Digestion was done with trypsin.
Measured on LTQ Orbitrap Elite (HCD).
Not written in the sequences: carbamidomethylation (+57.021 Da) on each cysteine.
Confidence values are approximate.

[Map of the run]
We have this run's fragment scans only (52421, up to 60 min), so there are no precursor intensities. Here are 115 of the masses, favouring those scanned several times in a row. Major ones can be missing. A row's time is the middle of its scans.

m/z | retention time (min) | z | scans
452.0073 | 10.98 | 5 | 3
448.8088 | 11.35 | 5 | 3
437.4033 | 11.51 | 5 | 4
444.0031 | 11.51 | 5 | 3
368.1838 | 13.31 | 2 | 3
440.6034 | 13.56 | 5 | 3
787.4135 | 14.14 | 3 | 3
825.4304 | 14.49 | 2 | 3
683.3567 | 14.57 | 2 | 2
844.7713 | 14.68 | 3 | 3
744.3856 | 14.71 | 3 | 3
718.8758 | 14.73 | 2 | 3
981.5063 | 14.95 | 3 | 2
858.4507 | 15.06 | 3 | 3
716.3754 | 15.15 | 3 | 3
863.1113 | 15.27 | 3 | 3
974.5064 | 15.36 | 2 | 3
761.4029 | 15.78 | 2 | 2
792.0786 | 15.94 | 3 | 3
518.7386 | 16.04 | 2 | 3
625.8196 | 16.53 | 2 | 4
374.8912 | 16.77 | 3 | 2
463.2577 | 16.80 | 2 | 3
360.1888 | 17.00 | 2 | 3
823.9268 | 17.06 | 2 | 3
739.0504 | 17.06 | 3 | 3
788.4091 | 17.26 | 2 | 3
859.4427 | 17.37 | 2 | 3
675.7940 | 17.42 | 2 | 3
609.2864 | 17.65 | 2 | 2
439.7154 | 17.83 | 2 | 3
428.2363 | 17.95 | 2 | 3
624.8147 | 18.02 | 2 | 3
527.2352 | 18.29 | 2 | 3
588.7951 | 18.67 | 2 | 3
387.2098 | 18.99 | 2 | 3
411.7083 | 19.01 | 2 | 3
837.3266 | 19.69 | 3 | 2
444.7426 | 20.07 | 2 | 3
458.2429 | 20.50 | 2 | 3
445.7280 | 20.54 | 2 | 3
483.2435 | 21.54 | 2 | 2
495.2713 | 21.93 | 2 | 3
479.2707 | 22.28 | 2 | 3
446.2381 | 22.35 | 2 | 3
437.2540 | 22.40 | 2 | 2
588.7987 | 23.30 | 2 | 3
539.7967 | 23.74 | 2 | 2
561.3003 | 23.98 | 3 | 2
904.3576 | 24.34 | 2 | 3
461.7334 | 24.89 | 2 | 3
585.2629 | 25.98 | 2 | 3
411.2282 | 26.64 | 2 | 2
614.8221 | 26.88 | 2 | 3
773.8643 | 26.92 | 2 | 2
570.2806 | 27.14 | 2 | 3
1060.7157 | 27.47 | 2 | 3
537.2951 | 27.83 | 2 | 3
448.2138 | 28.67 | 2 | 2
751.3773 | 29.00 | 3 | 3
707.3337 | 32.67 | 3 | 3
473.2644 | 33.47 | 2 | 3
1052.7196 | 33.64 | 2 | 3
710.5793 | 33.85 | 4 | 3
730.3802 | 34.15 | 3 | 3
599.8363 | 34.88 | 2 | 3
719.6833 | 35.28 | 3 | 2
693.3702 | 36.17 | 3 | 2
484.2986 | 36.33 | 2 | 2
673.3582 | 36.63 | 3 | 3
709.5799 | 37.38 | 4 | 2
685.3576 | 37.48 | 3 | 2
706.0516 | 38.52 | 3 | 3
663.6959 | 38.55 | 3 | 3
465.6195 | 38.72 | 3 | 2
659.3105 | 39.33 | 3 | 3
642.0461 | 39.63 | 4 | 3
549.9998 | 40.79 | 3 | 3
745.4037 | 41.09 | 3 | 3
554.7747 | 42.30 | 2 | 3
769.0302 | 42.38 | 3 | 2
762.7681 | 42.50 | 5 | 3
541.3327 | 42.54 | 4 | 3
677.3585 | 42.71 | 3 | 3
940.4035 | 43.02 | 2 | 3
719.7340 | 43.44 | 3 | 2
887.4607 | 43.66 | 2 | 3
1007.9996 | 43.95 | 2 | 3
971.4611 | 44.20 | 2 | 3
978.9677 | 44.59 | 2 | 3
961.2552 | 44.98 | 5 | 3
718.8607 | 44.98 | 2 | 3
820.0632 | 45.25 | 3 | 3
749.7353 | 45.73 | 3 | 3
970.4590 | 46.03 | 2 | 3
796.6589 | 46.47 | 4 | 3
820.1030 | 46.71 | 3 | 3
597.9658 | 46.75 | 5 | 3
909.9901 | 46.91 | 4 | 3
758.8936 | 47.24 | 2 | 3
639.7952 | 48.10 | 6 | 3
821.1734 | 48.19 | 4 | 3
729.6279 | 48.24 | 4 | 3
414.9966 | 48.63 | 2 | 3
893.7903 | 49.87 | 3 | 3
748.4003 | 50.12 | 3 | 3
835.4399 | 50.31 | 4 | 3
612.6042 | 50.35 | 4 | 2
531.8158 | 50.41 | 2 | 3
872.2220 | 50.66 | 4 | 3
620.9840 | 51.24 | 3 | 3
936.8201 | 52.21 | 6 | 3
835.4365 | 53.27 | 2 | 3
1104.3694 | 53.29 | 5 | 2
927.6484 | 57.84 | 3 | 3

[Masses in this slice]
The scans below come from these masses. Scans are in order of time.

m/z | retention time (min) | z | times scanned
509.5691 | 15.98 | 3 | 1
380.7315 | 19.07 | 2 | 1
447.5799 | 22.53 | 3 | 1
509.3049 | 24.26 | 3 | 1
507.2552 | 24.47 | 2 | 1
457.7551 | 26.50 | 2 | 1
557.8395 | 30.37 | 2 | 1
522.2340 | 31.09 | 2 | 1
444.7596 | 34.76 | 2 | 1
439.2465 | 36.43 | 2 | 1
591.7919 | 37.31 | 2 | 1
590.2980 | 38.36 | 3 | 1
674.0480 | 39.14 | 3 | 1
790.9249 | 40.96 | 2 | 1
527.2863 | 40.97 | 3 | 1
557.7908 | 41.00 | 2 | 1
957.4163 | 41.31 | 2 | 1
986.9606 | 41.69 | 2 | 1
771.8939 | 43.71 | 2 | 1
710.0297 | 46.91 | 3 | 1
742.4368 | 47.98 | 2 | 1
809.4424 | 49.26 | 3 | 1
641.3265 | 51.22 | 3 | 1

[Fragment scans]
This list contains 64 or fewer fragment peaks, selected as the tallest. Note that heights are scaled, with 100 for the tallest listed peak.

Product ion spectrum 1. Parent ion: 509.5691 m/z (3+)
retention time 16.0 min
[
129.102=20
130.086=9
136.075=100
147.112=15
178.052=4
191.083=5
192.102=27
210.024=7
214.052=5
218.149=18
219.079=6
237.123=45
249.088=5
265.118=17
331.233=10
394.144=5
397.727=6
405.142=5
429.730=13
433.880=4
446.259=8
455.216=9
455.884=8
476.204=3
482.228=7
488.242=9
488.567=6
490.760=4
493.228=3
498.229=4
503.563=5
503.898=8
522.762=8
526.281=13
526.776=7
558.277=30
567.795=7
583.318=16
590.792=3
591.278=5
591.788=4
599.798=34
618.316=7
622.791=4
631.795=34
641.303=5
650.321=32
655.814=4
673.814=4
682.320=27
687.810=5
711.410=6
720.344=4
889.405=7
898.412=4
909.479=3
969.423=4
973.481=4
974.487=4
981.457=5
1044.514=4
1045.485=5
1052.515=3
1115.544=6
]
What it could be:
1. YTM(+15.99)AADM(+15.99)KHDIAK	almost certain
Peak annotations: 136.075 imm Y, 237.123 a2, 599.798 y11-CH4SO++, 631.795 y11++, 650.321 y12-CH4SO++, 558.277 y10++, 682.320 y12++, 129.102 y1-H2O, 218.149 y2, 265.118 b2, 583.318 y5, 147.112 y1, 429.730 y7++, 526.281 y10-CH4SO++, 331.233 y3, 130.086 y1-NH3, 455.216 y12+++, 503.898 precursor-NH3+++, 446.259 y4, 522.762 y9++, 1115.544 y10, 397.727 y7-CH4SO++, 711.410 y6, 219.079 int M(+15.99)A, 405.142 int M(+15.99)AAD, 503.563 precursor-H2O+++, 191.083 int M(+15.99)A-CO, 249.088 int TM(+15.99), 394.144 b3-H2O, 1044.514 y9, 490.760 y9-CH4SO++, 673.814 y12-NH3++, 622.791 y11-H2O++, 974.487 y8 M+1, 973.481 y8, 909.479 y8-CH4SO

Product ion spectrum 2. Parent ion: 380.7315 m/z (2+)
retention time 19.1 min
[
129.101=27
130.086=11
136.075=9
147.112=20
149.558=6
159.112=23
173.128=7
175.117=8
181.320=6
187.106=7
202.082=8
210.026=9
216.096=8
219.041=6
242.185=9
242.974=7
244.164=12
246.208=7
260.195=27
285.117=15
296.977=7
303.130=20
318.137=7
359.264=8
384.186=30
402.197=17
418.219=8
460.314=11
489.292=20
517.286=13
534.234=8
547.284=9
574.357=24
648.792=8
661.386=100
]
What it could be:
1. VSNTVLK	almost certain
Peak annotations: 661.386 y6, 384.186 b4-H2O, 260.195 y2, 129.101 y1-H2O, 574.357 y5, 159.112 a2, 147.112 y1, 303.130 int SNT, 402.197 b4, 285.117 int SNT-H2O, 130.086 y1-NH3, 460.314 y4, 242.185 y2-H2O, 216.096 int NT, 359.264 y3, 202.082 int SN, 187.106 b2

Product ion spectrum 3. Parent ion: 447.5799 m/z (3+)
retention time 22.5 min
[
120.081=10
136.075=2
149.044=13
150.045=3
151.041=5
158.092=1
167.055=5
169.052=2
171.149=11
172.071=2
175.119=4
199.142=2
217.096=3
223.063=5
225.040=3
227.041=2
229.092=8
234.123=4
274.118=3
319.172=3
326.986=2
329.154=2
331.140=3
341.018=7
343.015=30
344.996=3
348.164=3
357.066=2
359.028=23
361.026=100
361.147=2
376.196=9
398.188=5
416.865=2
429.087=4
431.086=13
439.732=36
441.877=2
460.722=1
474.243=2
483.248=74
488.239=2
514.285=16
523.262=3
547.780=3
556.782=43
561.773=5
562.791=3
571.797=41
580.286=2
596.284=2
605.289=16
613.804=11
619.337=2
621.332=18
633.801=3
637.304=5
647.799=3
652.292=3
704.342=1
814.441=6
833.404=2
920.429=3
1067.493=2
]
What it could be:
1. VVDGRPSPTLGSR	almost certain
Peak annotations: 571.797 y11++, 621.332 y12++, 514.285 y10++, 171.149 a2, 814.441 y8, 175.119 y1, 319.172 y3, 562.791 y11-H2O++, 199.142 b2, 158.092 y1-NH3

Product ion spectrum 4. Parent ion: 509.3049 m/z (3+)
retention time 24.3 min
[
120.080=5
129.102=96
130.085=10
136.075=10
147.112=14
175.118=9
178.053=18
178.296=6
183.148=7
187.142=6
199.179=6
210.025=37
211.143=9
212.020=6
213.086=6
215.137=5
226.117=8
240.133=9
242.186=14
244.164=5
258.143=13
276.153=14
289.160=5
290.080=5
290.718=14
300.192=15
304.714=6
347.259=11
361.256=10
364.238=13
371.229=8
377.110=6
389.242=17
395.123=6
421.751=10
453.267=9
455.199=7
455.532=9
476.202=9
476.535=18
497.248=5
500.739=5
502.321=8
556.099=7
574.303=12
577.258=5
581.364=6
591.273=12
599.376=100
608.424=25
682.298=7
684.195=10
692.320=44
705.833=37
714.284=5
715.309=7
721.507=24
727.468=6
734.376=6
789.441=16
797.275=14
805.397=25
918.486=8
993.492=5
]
What it could be:
1. KRPIIIITSNNEK	almost certain
Peak annotations: 129.102 y1-H2O, 692.320 y6, 805.397 y7, 608.424 b5, 721.507 b6, 276.153 y2, 147.112 y1, 258.143 y2-H2O, 591.273 y5, 361.256 b6++, 130.085 y1-NH3, 918.486 y8, 304.714 b5++

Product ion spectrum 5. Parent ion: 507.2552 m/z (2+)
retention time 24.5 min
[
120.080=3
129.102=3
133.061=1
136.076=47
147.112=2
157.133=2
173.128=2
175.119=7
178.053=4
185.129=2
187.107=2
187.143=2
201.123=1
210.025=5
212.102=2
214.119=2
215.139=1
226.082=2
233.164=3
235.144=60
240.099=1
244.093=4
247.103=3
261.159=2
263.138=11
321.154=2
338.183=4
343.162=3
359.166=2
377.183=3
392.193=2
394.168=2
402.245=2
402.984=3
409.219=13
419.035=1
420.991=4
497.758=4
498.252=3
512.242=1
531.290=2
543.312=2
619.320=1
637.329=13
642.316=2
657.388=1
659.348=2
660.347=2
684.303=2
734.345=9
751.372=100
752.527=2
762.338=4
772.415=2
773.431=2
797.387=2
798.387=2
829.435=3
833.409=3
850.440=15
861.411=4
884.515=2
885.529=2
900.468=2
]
What it could be:
1. YVNEVAYR	almost certain
Peak annotations: 751.372 y6, 235.144 a2, 136.076 imm Y, 850.440 y7, 637.329 y5, 409.219 y3, 263.138 b2, 734.345 y6-NH3, 175.119 y1, 244.093 int NE, 338.183 y2, 498.252 precursor-H2O++, 377.183 b3, 343.162 int VNE, 833.409 y7-NH3, 321.154 y2-NH3, 392.193 y3-NH3, 214.119 int VN, 226.082 int NE-H2O, 619.320 y5-H2O

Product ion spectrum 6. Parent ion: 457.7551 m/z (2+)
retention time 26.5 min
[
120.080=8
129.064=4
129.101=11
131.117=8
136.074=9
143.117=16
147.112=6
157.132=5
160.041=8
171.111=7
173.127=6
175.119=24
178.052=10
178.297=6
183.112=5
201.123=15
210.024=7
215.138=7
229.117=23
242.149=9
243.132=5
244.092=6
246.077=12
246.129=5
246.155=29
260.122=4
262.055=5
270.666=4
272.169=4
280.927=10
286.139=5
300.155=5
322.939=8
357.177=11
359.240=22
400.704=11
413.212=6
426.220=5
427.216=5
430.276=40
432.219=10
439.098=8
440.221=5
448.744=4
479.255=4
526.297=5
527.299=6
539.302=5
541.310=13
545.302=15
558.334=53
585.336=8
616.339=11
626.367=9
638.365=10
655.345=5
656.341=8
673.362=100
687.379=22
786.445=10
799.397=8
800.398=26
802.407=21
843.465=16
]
What it could be:
1. AGLDQAIAR	almost certain
Peak annotations: 673.362 y6, 558.334 y5, 430.276 y4, 246.155 y2, 175.119 y1, 229.117 int LD, 359.240 y3, 143.117 int GL-CO, 843.465 y8, 201.123 int LD-CO, 541.310 y5-NH3, 357.177 b4, 786.445 y7, 242.149 b3, 656.341 y6-NH3, 171.111 int GL, 244.092 int DQ, 286.139 int GLD, 655.345 y6-H2O, 129.064 b2

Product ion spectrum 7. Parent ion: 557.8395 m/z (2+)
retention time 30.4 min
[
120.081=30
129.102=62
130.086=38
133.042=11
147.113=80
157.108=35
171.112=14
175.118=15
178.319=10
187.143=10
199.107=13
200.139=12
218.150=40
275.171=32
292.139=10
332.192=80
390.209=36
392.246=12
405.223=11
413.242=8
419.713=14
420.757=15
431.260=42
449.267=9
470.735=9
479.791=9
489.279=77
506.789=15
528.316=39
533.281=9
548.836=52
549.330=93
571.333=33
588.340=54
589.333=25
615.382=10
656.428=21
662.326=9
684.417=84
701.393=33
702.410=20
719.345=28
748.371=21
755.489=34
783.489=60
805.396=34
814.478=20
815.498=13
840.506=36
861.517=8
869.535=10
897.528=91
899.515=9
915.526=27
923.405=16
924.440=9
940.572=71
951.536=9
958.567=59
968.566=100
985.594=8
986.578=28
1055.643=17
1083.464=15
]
What it could be:
1. RPFVAIVGGAK	almost certain
Peak annotations: 968.566 b10, 549.330 precursor-NH3++, 897.528 b9, 684.417 b6, 147.113 y1, 332.192 y4, 940.572 a10, 129.102 y1-H2O, 783.489 b7, 958.567 y10, 548.836 precursor-H2O++, 431.260 y5, 218.150 y2, 528.316 int PFVAI, 130.086 y1-NH3, 840.506 b8, 755.489 a7, 571.333 b5, 275.171 y3, 120.081 imm F, 420.757 b8++, 171.112 int VA, 200.139 y2-H2O, 392.246 b7++, 869.535 a9, 615.382 y7, 479.791 y10++, 449.267 b9++, 951.536 b10-NH3, 861.517 y9

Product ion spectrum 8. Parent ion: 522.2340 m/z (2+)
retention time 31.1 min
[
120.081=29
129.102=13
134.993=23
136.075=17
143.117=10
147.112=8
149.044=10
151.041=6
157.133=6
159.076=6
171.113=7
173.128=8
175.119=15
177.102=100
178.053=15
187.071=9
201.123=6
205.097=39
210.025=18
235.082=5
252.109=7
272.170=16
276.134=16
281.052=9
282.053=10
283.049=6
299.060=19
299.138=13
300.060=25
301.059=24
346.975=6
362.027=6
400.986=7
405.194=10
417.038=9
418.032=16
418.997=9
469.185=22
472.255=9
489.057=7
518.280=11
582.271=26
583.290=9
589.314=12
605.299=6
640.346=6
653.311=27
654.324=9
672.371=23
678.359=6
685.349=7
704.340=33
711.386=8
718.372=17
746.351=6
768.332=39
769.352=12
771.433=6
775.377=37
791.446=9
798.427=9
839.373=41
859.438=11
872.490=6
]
What it could be:
1. GFADAIM(+15.99)M(+15.99)R	almost certain
Peak annotations: 177.102 a2, 839.373 y7, 205.097 b2, 768.332 y6, 775.377 y7-CH4SO, 704.340 y6-CH4SO, 120.081 imm F, 653.311 y5, 582.271 y4, 469.185 y3, 276.134 b3, 175.119 y1, 589.314 y5-CH4SO, 405.194 y3-CH4SO

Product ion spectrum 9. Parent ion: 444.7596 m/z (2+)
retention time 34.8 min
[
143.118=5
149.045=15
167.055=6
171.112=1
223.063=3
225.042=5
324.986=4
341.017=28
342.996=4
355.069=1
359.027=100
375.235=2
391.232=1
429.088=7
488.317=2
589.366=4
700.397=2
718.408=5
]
What it could be:
1. GLETLSLR	highly likely
Peak annotations: 143.118 a2, 718.408 y6, 589.366 y5, 488.317 y4, 375.235 y3, 700.397 y6-H2O, 171.112 b2

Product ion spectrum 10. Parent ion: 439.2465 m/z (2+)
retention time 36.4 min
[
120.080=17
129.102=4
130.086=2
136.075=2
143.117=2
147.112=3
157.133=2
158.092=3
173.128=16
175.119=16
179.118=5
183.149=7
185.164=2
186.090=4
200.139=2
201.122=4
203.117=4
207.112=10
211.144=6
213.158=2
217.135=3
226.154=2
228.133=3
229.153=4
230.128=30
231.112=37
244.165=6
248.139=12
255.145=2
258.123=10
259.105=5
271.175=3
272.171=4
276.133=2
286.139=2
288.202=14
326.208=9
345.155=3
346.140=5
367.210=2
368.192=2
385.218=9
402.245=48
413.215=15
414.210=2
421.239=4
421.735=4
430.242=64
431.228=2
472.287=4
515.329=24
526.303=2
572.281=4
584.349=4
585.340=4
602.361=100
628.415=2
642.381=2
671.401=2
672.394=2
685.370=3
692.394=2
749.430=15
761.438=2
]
What it could be:
1. QFSLNLR	almost certain
Peak annotations: 602.361 y5, 430.242 precursor-H2O++, 402.245 y3, 515.329 y4, 120.080 imm F, 173.128 int SL-CO, 175.119 y1, 749.430 y6, 288.202 y2, 248.139 a2, 258.123 b2-H2O, 385.218 y3-NH3, 346.140 b3-NH3, 259.105 b2-NH3, 572.281 b5-H2O, 584.349 y5-H2O, 201.122 int SL, 345.155 b3-H2O, 228.133 int LN, 158.092 y1-NH3, 271.175 y2-NH3, 685.370 b6-H2O, 200.139 int LN-CO, 276.133 b2

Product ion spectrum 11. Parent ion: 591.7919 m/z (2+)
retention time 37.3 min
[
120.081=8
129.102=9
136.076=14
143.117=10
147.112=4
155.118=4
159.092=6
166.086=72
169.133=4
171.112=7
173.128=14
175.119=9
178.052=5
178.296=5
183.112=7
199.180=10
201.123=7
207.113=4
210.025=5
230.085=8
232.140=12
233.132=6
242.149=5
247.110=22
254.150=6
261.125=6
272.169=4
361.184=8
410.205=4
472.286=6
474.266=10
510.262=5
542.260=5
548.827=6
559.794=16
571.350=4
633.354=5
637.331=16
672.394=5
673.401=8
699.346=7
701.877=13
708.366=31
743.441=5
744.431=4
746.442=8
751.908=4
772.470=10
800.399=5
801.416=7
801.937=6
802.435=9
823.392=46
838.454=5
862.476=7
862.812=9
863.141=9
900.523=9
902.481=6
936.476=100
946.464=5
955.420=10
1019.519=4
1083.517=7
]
What it could be:
1. VM(+15.99)LDAYLEGR	almost certain
Peak annotations: 936.476 y8, 823.392 y7, 708.366 y6, 247.110 b2, 559.794 precursor-CH4SO++, 637.331 y5, 136.076 imm Y, 232.140 y2, 474.266 y4, 175.119 y1, 361.184 y3, 1083.517 y9, 183.112 b2-CH4SO, 233.132 int M(+15.99)L-CO, 261.125 int M(+15.99)L, 542.260 y9++, 510.262 y9-CH4SO++, 1019.519 y9-CH4SO

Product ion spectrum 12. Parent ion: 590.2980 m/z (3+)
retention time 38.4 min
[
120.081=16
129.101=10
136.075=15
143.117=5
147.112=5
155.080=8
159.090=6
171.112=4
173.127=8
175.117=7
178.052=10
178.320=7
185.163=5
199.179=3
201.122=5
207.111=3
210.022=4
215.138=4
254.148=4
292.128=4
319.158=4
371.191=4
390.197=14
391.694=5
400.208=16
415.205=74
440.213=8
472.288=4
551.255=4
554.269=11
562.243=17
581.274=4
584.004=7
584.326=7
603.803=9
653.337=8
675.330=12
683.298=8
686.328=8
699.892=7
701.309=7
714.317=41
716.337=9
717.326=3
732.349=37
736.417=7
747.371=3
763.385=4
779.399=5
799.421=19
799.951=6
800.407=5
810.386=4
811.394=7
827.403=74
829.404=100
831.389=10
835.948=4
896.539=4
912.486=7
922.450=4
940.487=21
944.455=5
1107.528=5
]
What it could be:
1. LNEHGYIIPGLGDAGDK	almost certain
Peak annotations: 829.404 y9, 415.205 y9++, 827.403 b7, 714.317 b6, 732.349 y8, 940.487 b8, 562.243 y6, 136.075 imm Y, 390.197 y4, 675.330 y7, 129.101 y1-H2O, 686.328 a6, 440.213 int PGLGD, 155.080 int PG, 912.486 a8, 811.394 y9-H2O, 147.112 y1, 143.117 int GL-CO, 171.112 int GL, 810.386 b7-NH3, 551.255 b5, 319.158 y3

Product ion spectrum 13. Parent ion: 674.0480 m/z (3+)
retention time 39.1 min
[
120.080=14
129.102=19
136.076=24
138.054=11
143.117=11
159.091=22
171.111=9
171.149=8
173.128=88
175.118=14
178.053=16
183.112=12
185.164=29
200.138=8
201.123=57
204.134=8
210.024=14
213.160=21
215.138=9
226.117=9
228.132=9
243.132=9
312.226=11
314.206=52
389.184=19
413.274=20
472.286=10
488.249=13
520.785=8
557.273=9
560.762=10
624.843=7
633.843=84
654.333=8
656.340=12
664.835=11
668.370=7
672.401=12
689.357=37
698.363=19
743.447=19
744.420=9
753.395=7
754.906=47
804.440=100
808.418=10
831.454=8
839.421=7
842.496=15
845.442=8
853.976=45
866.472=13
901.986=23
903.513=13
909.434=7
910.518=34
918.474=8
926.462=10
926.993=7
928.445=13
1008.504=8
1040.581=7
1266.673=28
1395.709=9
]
What it could be:
1. SILVVIEPEHSESLALKR	almost certain
Peak annotations: 804.440 y14++, 173.128 a2, 633.843 y11++, 201.123 b2, 314.206 b3, 754.906 y13++, 853.976 y15++, 689.357 y12-H2O++, 910.518 y16++, 185.164 int LV-CO, 1266.673 y11, 213.160 int LV, 413.274 b4, 698.363 y12++, 175.118 y1, 903.513 y8, 183.112 b2-H2O, 312.226 int LVV, 215.138 int IE-CO, 1395.709 y12, 243.132 int IE, 200.138 y3-NH3++, 1040.581 y9, 624.843 y11-H2O++, 668.370 precursor-NH3+++

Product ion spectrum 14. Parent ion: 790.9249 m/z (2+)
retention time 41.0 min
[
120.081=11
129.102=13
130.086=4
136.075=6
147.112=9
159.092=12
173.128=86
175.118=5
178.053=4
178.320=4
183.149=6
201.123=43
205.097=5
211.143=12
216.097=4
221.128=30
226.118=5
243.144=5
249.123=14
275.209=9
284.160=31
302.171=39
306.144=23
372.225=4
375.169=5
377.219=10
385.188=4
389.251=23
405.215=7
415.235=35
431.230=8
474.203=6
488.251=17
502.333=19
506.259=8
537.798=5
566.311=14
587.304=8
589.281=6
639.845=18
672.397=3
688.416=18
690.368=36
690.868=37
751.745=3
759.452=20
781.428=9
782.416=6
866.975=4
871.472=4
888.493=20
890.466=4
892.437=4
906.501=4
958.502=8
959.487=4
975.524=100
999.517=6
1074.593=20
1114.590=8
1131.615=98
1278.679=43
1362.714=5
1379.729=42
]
What it could be:
1. SITFGVSEAWLNKK picked at isotope +1	almost certain
Peak annotations: 975.524 y8, 1131.615 y10, 173.128 a2, 1278.679 y11, 201.123 b2, 1379.729 y12, 302.171 b3, 690.868 y12++ M+1, 690.368 y12++, 284.160 b3-H2O, 221.128 int TF-CO, 389.251 y3, 306.144 int TFG, 759.452 y6, 888.493 y7, 1074.593 y9, 502.333 y4, 688.416 y5, 639.845 y11++, 488.251 b5-H2O, 249.123 int TF, 566.311 y10++, 129.102 y1-H2O, 159.092 imm W, 120.081 imm F, 781.428 precursor-H2O++, 147.112 y1, 275.209 y2, 1114.590 y10-NH3, 431.230 b4-H2O, 506.259 b5, 958.502 y8-NH3, 405.215 int TFGV, 243.144 int NK, 205.097 int FG, 537.798 y9++, 1362.714 y12-NH3, 871.472 y7-NH3, 372.225 y3-NH3, 130.086 y1-NH3, 892.437 b9

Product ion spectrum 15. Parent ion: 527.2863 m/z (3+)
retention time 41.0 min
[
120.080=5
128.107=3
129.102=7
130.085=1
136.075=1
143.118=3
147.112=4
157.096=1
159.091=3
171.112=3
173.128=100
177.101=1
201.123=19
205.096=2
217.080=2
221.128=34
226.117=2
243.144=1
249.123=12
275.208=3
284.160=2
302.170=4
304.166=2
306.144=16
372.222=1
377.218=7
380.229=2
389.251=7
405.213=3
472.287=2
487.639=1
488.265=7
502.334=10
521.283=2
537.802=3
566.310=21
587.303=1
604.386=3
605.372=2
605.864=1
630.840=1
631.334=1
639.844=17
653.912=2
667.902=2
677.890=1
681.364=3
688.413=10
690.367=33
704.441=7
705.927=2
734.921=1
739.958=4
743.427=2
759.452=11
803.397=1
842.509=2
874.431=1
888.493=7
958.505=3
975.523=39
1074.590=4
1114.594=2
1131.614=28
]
What it could be:
1. SITFGVSEAWLNKK	almost certain
Peak annotations: 173.128 a2, 975.523 y8, 221.128 int TF-CO, 690.367 y12++, 1131.614 y10, 566.310 y10++, 201.123 b2, 639.844 y11++, 306.144 int TFG, 249.123 int TF, 759.452 y6, 688.413 y5, 502.334 y4, 129.102 y1-H2O, 888.493 y7, 389.251 y3, 488.265 y8++, 120.080 imm F, 1074.590 y9, 302.170 b3, 147.112 y1, 681.364 y12-H2O++, 275.208 y2, 405.213 int TFGV, 537.802 y9++, 159.091 imm W, 958.505 y8-NH3, 1114.594 y10-NH3, 205.096 int FG, 521.283 precursor-H2O+++, 284.160 b3-H2O, 217.080 int SE, 380.229 y6++, 304.166 int FGV, 157.096 int GV, 130.085 y1-NH3, 631.334 y11-NH3++, 243.144 int NK, 874.431 b9-H2O, 372.222 y3-NH3, 803.397 b8-H2O, 177.101 int FG-CO, 630.840 y11-H2O++

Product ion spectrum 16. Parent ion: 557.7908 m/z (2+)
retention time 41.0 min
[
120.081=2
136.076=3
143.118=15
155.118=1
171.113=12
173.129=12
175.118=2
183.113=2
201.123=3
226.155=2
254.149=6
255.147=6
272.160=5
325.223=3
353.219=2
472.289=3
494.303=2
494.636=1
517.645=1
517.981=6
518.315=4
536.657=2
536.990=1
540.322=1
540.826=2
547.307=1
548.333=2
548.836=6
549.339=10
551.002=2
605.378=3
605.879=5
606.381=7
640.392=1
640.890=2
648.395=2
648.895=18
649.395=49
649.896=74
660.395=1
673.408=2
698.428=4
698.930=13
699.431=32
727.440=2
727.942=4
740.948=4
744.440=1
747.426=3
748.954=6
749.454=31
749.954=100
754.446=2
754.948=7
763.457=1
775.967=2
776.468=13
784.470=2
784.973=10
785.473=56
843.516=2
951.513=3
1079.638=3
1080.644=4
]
What it could be:
1. YGFSILETGK	highly likely
Peak annotations: 136.076 imm Y, 747.426 y7, 951.513 y9, 120.081 imm F, 547.307 y5, 660.395 y6

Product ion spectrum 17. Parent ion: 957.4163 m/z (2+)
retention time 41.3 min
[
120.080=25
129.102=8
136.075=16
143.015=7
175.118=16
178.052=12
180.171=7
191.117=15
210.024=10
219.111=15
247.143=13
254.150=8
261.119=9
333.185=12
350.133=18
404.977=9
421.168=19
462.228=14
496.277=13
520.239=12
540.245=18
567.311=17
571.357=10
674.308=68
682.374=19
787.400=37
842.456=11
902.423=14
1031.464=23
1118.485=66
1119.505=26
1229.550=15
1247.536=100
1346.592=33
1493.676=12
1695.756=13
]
What it could be:
1. AFSDFVESEDLPDESAR	highly likely
Peak annotations: 1247.536 y11, 674.308 y6, 1118.485 y10, 787.400 y7, 1346.592 y12, 120.080 imm F, 1031.464 y9, 421.168 b4, 350.133 int FSD, 175.118 y1, 191.117 a2, 219.111 b2, 1229.550 y11-H2O, 462.228 y4, 902.423 y8, 1695.756 y15, 247.143 int FV, 333.185 y3, 1493.676 y13

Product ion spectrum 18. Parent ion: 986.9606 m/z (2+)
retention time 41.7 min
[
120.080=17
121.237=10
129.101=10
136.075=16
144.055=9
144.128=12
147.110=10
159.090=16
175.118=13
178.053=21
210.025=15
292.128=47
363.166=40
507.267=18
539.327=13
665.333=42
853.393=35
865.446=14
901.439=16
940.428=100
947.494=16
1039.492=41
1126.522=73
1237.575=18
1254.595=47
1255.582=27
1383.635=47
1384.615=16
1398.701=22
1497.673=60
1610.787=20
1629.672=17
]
What it could be:
1. SGFALNEQSVSGMGTGFAGR	almost certain
Peak annotations: 940.428 y10, 1126.522 y12, 1497.673 y15, 292.128 b3, 1383.635 y14, 1254.595 y13, 665.333 y7, 1039.492 y11, 363.166 b4, 853.393 y9, 1610.787 y16, 507.267 y5, 1237.575 y13-NH3, 120.080 imm F, 175.118 y1

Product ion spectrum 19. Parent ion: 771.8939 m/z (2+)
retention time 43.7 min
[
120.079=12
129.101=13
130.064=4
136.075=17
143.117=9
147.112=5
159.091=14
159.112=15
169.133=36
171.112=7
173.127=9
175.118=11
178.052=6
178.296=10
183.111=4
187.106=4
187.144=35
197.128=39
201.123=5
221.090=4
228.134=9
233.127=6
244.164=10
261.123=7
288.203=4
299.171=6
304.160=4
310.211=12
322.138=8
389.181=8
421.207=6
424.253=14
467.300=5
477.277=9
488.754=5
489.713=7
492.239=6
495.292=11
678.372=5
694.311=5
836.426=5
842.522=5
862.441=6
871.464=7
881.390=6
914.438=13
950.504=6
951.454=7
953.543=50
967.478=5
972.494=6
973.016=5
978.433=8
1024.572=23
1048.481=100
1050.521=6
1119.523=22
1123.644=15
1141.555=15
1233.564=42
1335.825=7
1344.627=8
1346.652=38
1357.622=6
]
What it could be:
1. PVINAPAWFNEER	highly likely
Peak annotations: 1048.481 y8, 1233.564 y10, 197.128 b2, 1346.652 y11, 169.133 a2, 1119.523 y9, 424.253 b4, 159.091 imm W, 310.211 b3, 120.079 imm F, 495.292 b5, 175.118 y1, 228.134 int IN, 477.277 b5-H2O, 299.171 int INA, 694.311 y5, 304.160 y2

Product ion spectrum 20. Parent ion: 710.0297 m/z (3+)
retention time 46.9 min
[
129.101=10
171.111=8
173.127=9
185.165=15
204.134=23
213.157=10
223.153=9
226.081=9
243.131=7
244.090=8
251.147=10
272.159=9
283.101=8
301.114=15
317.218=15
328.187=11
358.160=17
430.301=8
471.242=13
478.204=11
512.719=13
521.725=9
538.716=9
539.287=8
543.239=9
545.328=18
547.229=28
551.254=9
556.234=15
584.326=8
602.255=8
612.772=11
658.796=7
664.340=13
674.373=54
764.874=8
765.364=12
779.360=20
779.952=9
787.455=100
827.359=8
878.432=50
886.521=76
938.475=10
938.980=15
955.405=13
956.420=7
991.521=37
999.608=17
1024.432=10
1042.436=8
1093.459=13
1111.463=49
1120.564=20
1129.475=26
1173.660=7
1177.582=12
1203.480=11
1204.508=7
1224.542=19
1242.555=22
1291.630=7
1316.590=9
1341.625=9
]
What it could be:
1. DGSTIHDTQSSLVLEDLIGK	almost certain
Peak annotations: 787.455 y7, 886.521 y8, 674.373 y6, 1111.463 b11-H2O, 1129.475 b11, 204.134 y2, 1242.555 b12, 1224.542 b12-H2O, 545.328 y5, 999.608 y9, 358.160 int LED, 556.234 b11-H2O++, 185.165 int LV-CO, 317.218 y3, 955.405 b9, 512.719 b10-H2O++, 471.242 int LEDL, 612.772 b12-H2O++, 478.204 b9++, 251.147 int IH, 129.101 y1-H2O, 1024.432 b10-H2O, 213.157 int LV, 1341.625 b13, 223.153 int IH-CO, 521.725 b10++, 430.301 y4, 827.359 b8, 1042.436 b10, 171.111 int IG, 243.131 int LE, 1173.660 y11

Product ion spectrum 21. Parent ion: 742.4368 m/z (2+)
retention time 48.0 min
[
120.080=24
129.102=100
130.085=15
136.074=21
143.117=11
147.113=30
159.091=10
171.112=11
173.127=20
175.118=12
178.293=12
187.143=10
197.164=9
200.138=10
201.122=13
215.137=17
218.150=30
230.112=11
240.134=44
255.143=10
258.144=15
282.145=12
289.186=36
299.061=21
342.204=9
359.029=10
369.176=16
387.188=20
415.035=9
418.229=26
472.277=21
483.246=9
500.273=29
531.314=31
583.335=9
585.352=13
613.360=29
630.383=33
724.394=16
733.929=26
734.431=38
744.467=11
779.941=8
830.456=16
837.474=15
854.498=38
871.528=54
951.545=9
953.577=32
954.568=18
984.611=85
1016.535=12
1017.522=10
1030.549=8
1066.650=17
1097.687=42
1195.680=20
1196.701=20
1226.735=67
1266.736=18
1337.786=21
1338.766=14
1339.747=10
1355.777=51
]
What it could be:
1. KEEILQIVLEAAK	almost certain
Peak annotations: 129.102 y1-H2O, 984.611 y9, 1226.735 y11, 871.528 y8, 1355.777 y12, 240.134 b2-H2O, 1097.687 y10, 854.498 b7, 734.431 precursor-NH3++ M+1, 289.186 y3, 630.383 y6, 953.577 b8, 531.314 y5, 147.113 y1, 218.150 y2, 613.360 b5, 500.273 b4, 418.229 y4, 733.929 precursor-NH3++, 472.277 a4, 1337.786 b12, 1195.680 b10, 387.188 b3, 1266.736 b11, 1066.650 b9, 724.394 b6-NH3, 369.176 b3-H2O, 837.474 b7-NH3, 258.144 b2, 130.085 y1-NH3, 1338.766 y12-NH3, 201.122 y2-NH3, 200.138 y2-H2O, 342.204 int VLE, 483.246 b4-NH3

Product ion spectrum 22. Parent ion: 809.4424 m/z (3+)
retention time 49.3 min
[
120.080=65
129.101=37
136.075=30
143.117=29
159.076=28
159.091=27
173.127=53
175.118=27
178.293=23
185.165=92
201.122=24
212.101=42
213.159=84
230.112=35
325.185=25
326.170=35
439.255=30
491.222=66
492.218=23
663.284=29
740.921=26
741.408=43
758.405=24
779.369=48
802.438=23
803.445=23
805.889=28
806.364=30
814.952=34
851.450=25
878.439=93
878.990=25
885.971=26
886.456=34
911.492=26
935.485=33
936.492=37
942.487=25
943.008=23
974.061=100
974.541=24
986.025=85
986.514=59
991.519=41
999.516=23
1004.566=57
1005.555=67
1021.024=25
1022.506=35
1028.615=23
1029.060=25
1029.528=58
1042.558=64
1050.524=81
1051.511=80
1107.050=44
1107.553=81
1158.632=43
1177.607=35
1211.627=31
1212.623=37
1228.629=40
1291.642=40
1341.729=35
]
What it could be:
1. AASLLTVSDNLITKEELNPLER	highly likely
Peak annotations: 986.025 y17++, 1005.555 b19++, 1042.558 y18++, 741.408 y6, 212.101 b3-H2O, 1228.629 y10, 1212.623 y10-NH3 M+1, 1341.729 y11, 230.112 b3, 935.485 y16++, 1211.627 y10-NH3, 175.118 y1, 885.971 y15++, 325.185 b4-H2O, 999.516 y8, 803.445 precursor-H2O+++

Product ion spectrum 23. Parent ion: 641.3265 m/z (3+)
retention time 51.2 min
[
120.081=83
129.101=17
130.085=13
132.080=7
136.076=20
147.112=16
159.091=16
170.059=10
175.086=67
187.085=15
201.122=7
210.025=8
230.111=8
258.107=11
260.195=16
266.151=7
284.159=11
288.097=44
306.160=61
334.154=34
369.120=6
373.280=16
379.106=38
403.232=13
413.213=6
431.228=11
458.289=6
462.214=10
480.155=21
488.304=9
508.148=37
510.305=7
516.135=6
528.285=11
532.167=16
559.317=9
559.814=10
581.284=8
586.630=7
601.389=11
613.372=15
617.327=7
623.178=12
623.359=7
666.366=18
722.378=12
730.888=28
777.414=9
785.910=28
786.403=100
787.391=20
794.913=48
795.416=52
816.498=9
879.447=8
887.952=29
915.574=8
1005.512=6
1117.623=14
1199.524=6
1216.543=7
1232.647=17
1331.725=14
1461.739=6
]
What it could be:
1. FWQEVDSDKWIDLLK	almost certain
Peak annotations: 786.403 y13-NH3++, 120.081 imm F, 306.160 a2, 795.416 y13++ M+1, 794.913 y13++, 334.154 b2, 887.952 y14++, 730.888 y12++, 785.910 y13-H2O++, 666.366 y11++, 1232.647 y10, 129.101 y1-H2O, 373.280 y3, 147.112 y1, 260.195 y2, 159.091 imm W, 1117.623 y9, 1331.725 y11, 130.085 y1-NH3, 722.378 y12-NH3++, 601.389 y5, 258.107 int QE, 462.214 b3, 559.814 y9++ M+1, 488.304 y4, 559.317 y9++, 230.111 int QE-CO, 879.447 b14-H2O++, 915.574 y7, 458.289 y7++

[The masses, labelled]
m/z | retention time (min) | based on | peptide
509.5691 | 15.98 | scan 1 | YTM(+15.99)AADM(+15.99)KHDIAK
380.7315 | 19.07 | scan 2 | VSNTVLK
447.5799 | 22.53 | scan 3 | VVDGRPSPTLGSR
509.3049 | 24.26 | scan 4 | KRPIIIITSNNEK
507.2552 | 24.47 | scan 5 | YVNEVAYR
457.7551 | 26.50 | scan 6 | AGLDQAIAR
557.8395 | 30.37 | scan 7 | RPFVAIVGGAK
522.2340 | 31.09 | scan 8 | GFADAIM(+15.99)M(+15.99)R
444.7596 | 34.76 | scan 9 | GLETLSLR
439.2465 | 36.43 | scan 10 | QFSLNLR
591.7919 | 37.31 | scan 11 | VM(+15.99)LDAYLEGR
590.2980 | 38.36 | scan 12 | LNEHGYIIPGLGDAGDK
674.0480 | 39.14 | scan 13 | SILVVIEPEHSESLALKR
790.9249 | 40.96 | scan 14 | SITFGVSEAWLNKK picked at isotope +1
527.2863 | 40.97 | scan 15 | SITFGVSEAWLNKK
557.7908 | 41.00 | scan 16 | YGFSILETGK
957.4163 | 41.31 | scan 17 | AFSDFVESEDLPDESAR
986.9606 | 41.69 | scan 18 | SGFALNEQSVSGMGTGFAGR
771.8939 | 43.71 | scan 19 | PVINAPAWFNEER
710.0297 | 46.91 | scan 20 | DGSTIHDTQSSLVLEDLIGK
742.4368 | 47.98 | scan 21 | KEEILQIVLEAAK
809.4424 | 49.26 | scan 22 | AASLLTVSDNLITKEELNPLER
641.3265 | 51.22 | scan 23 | FWQEVDSDKWIDLLK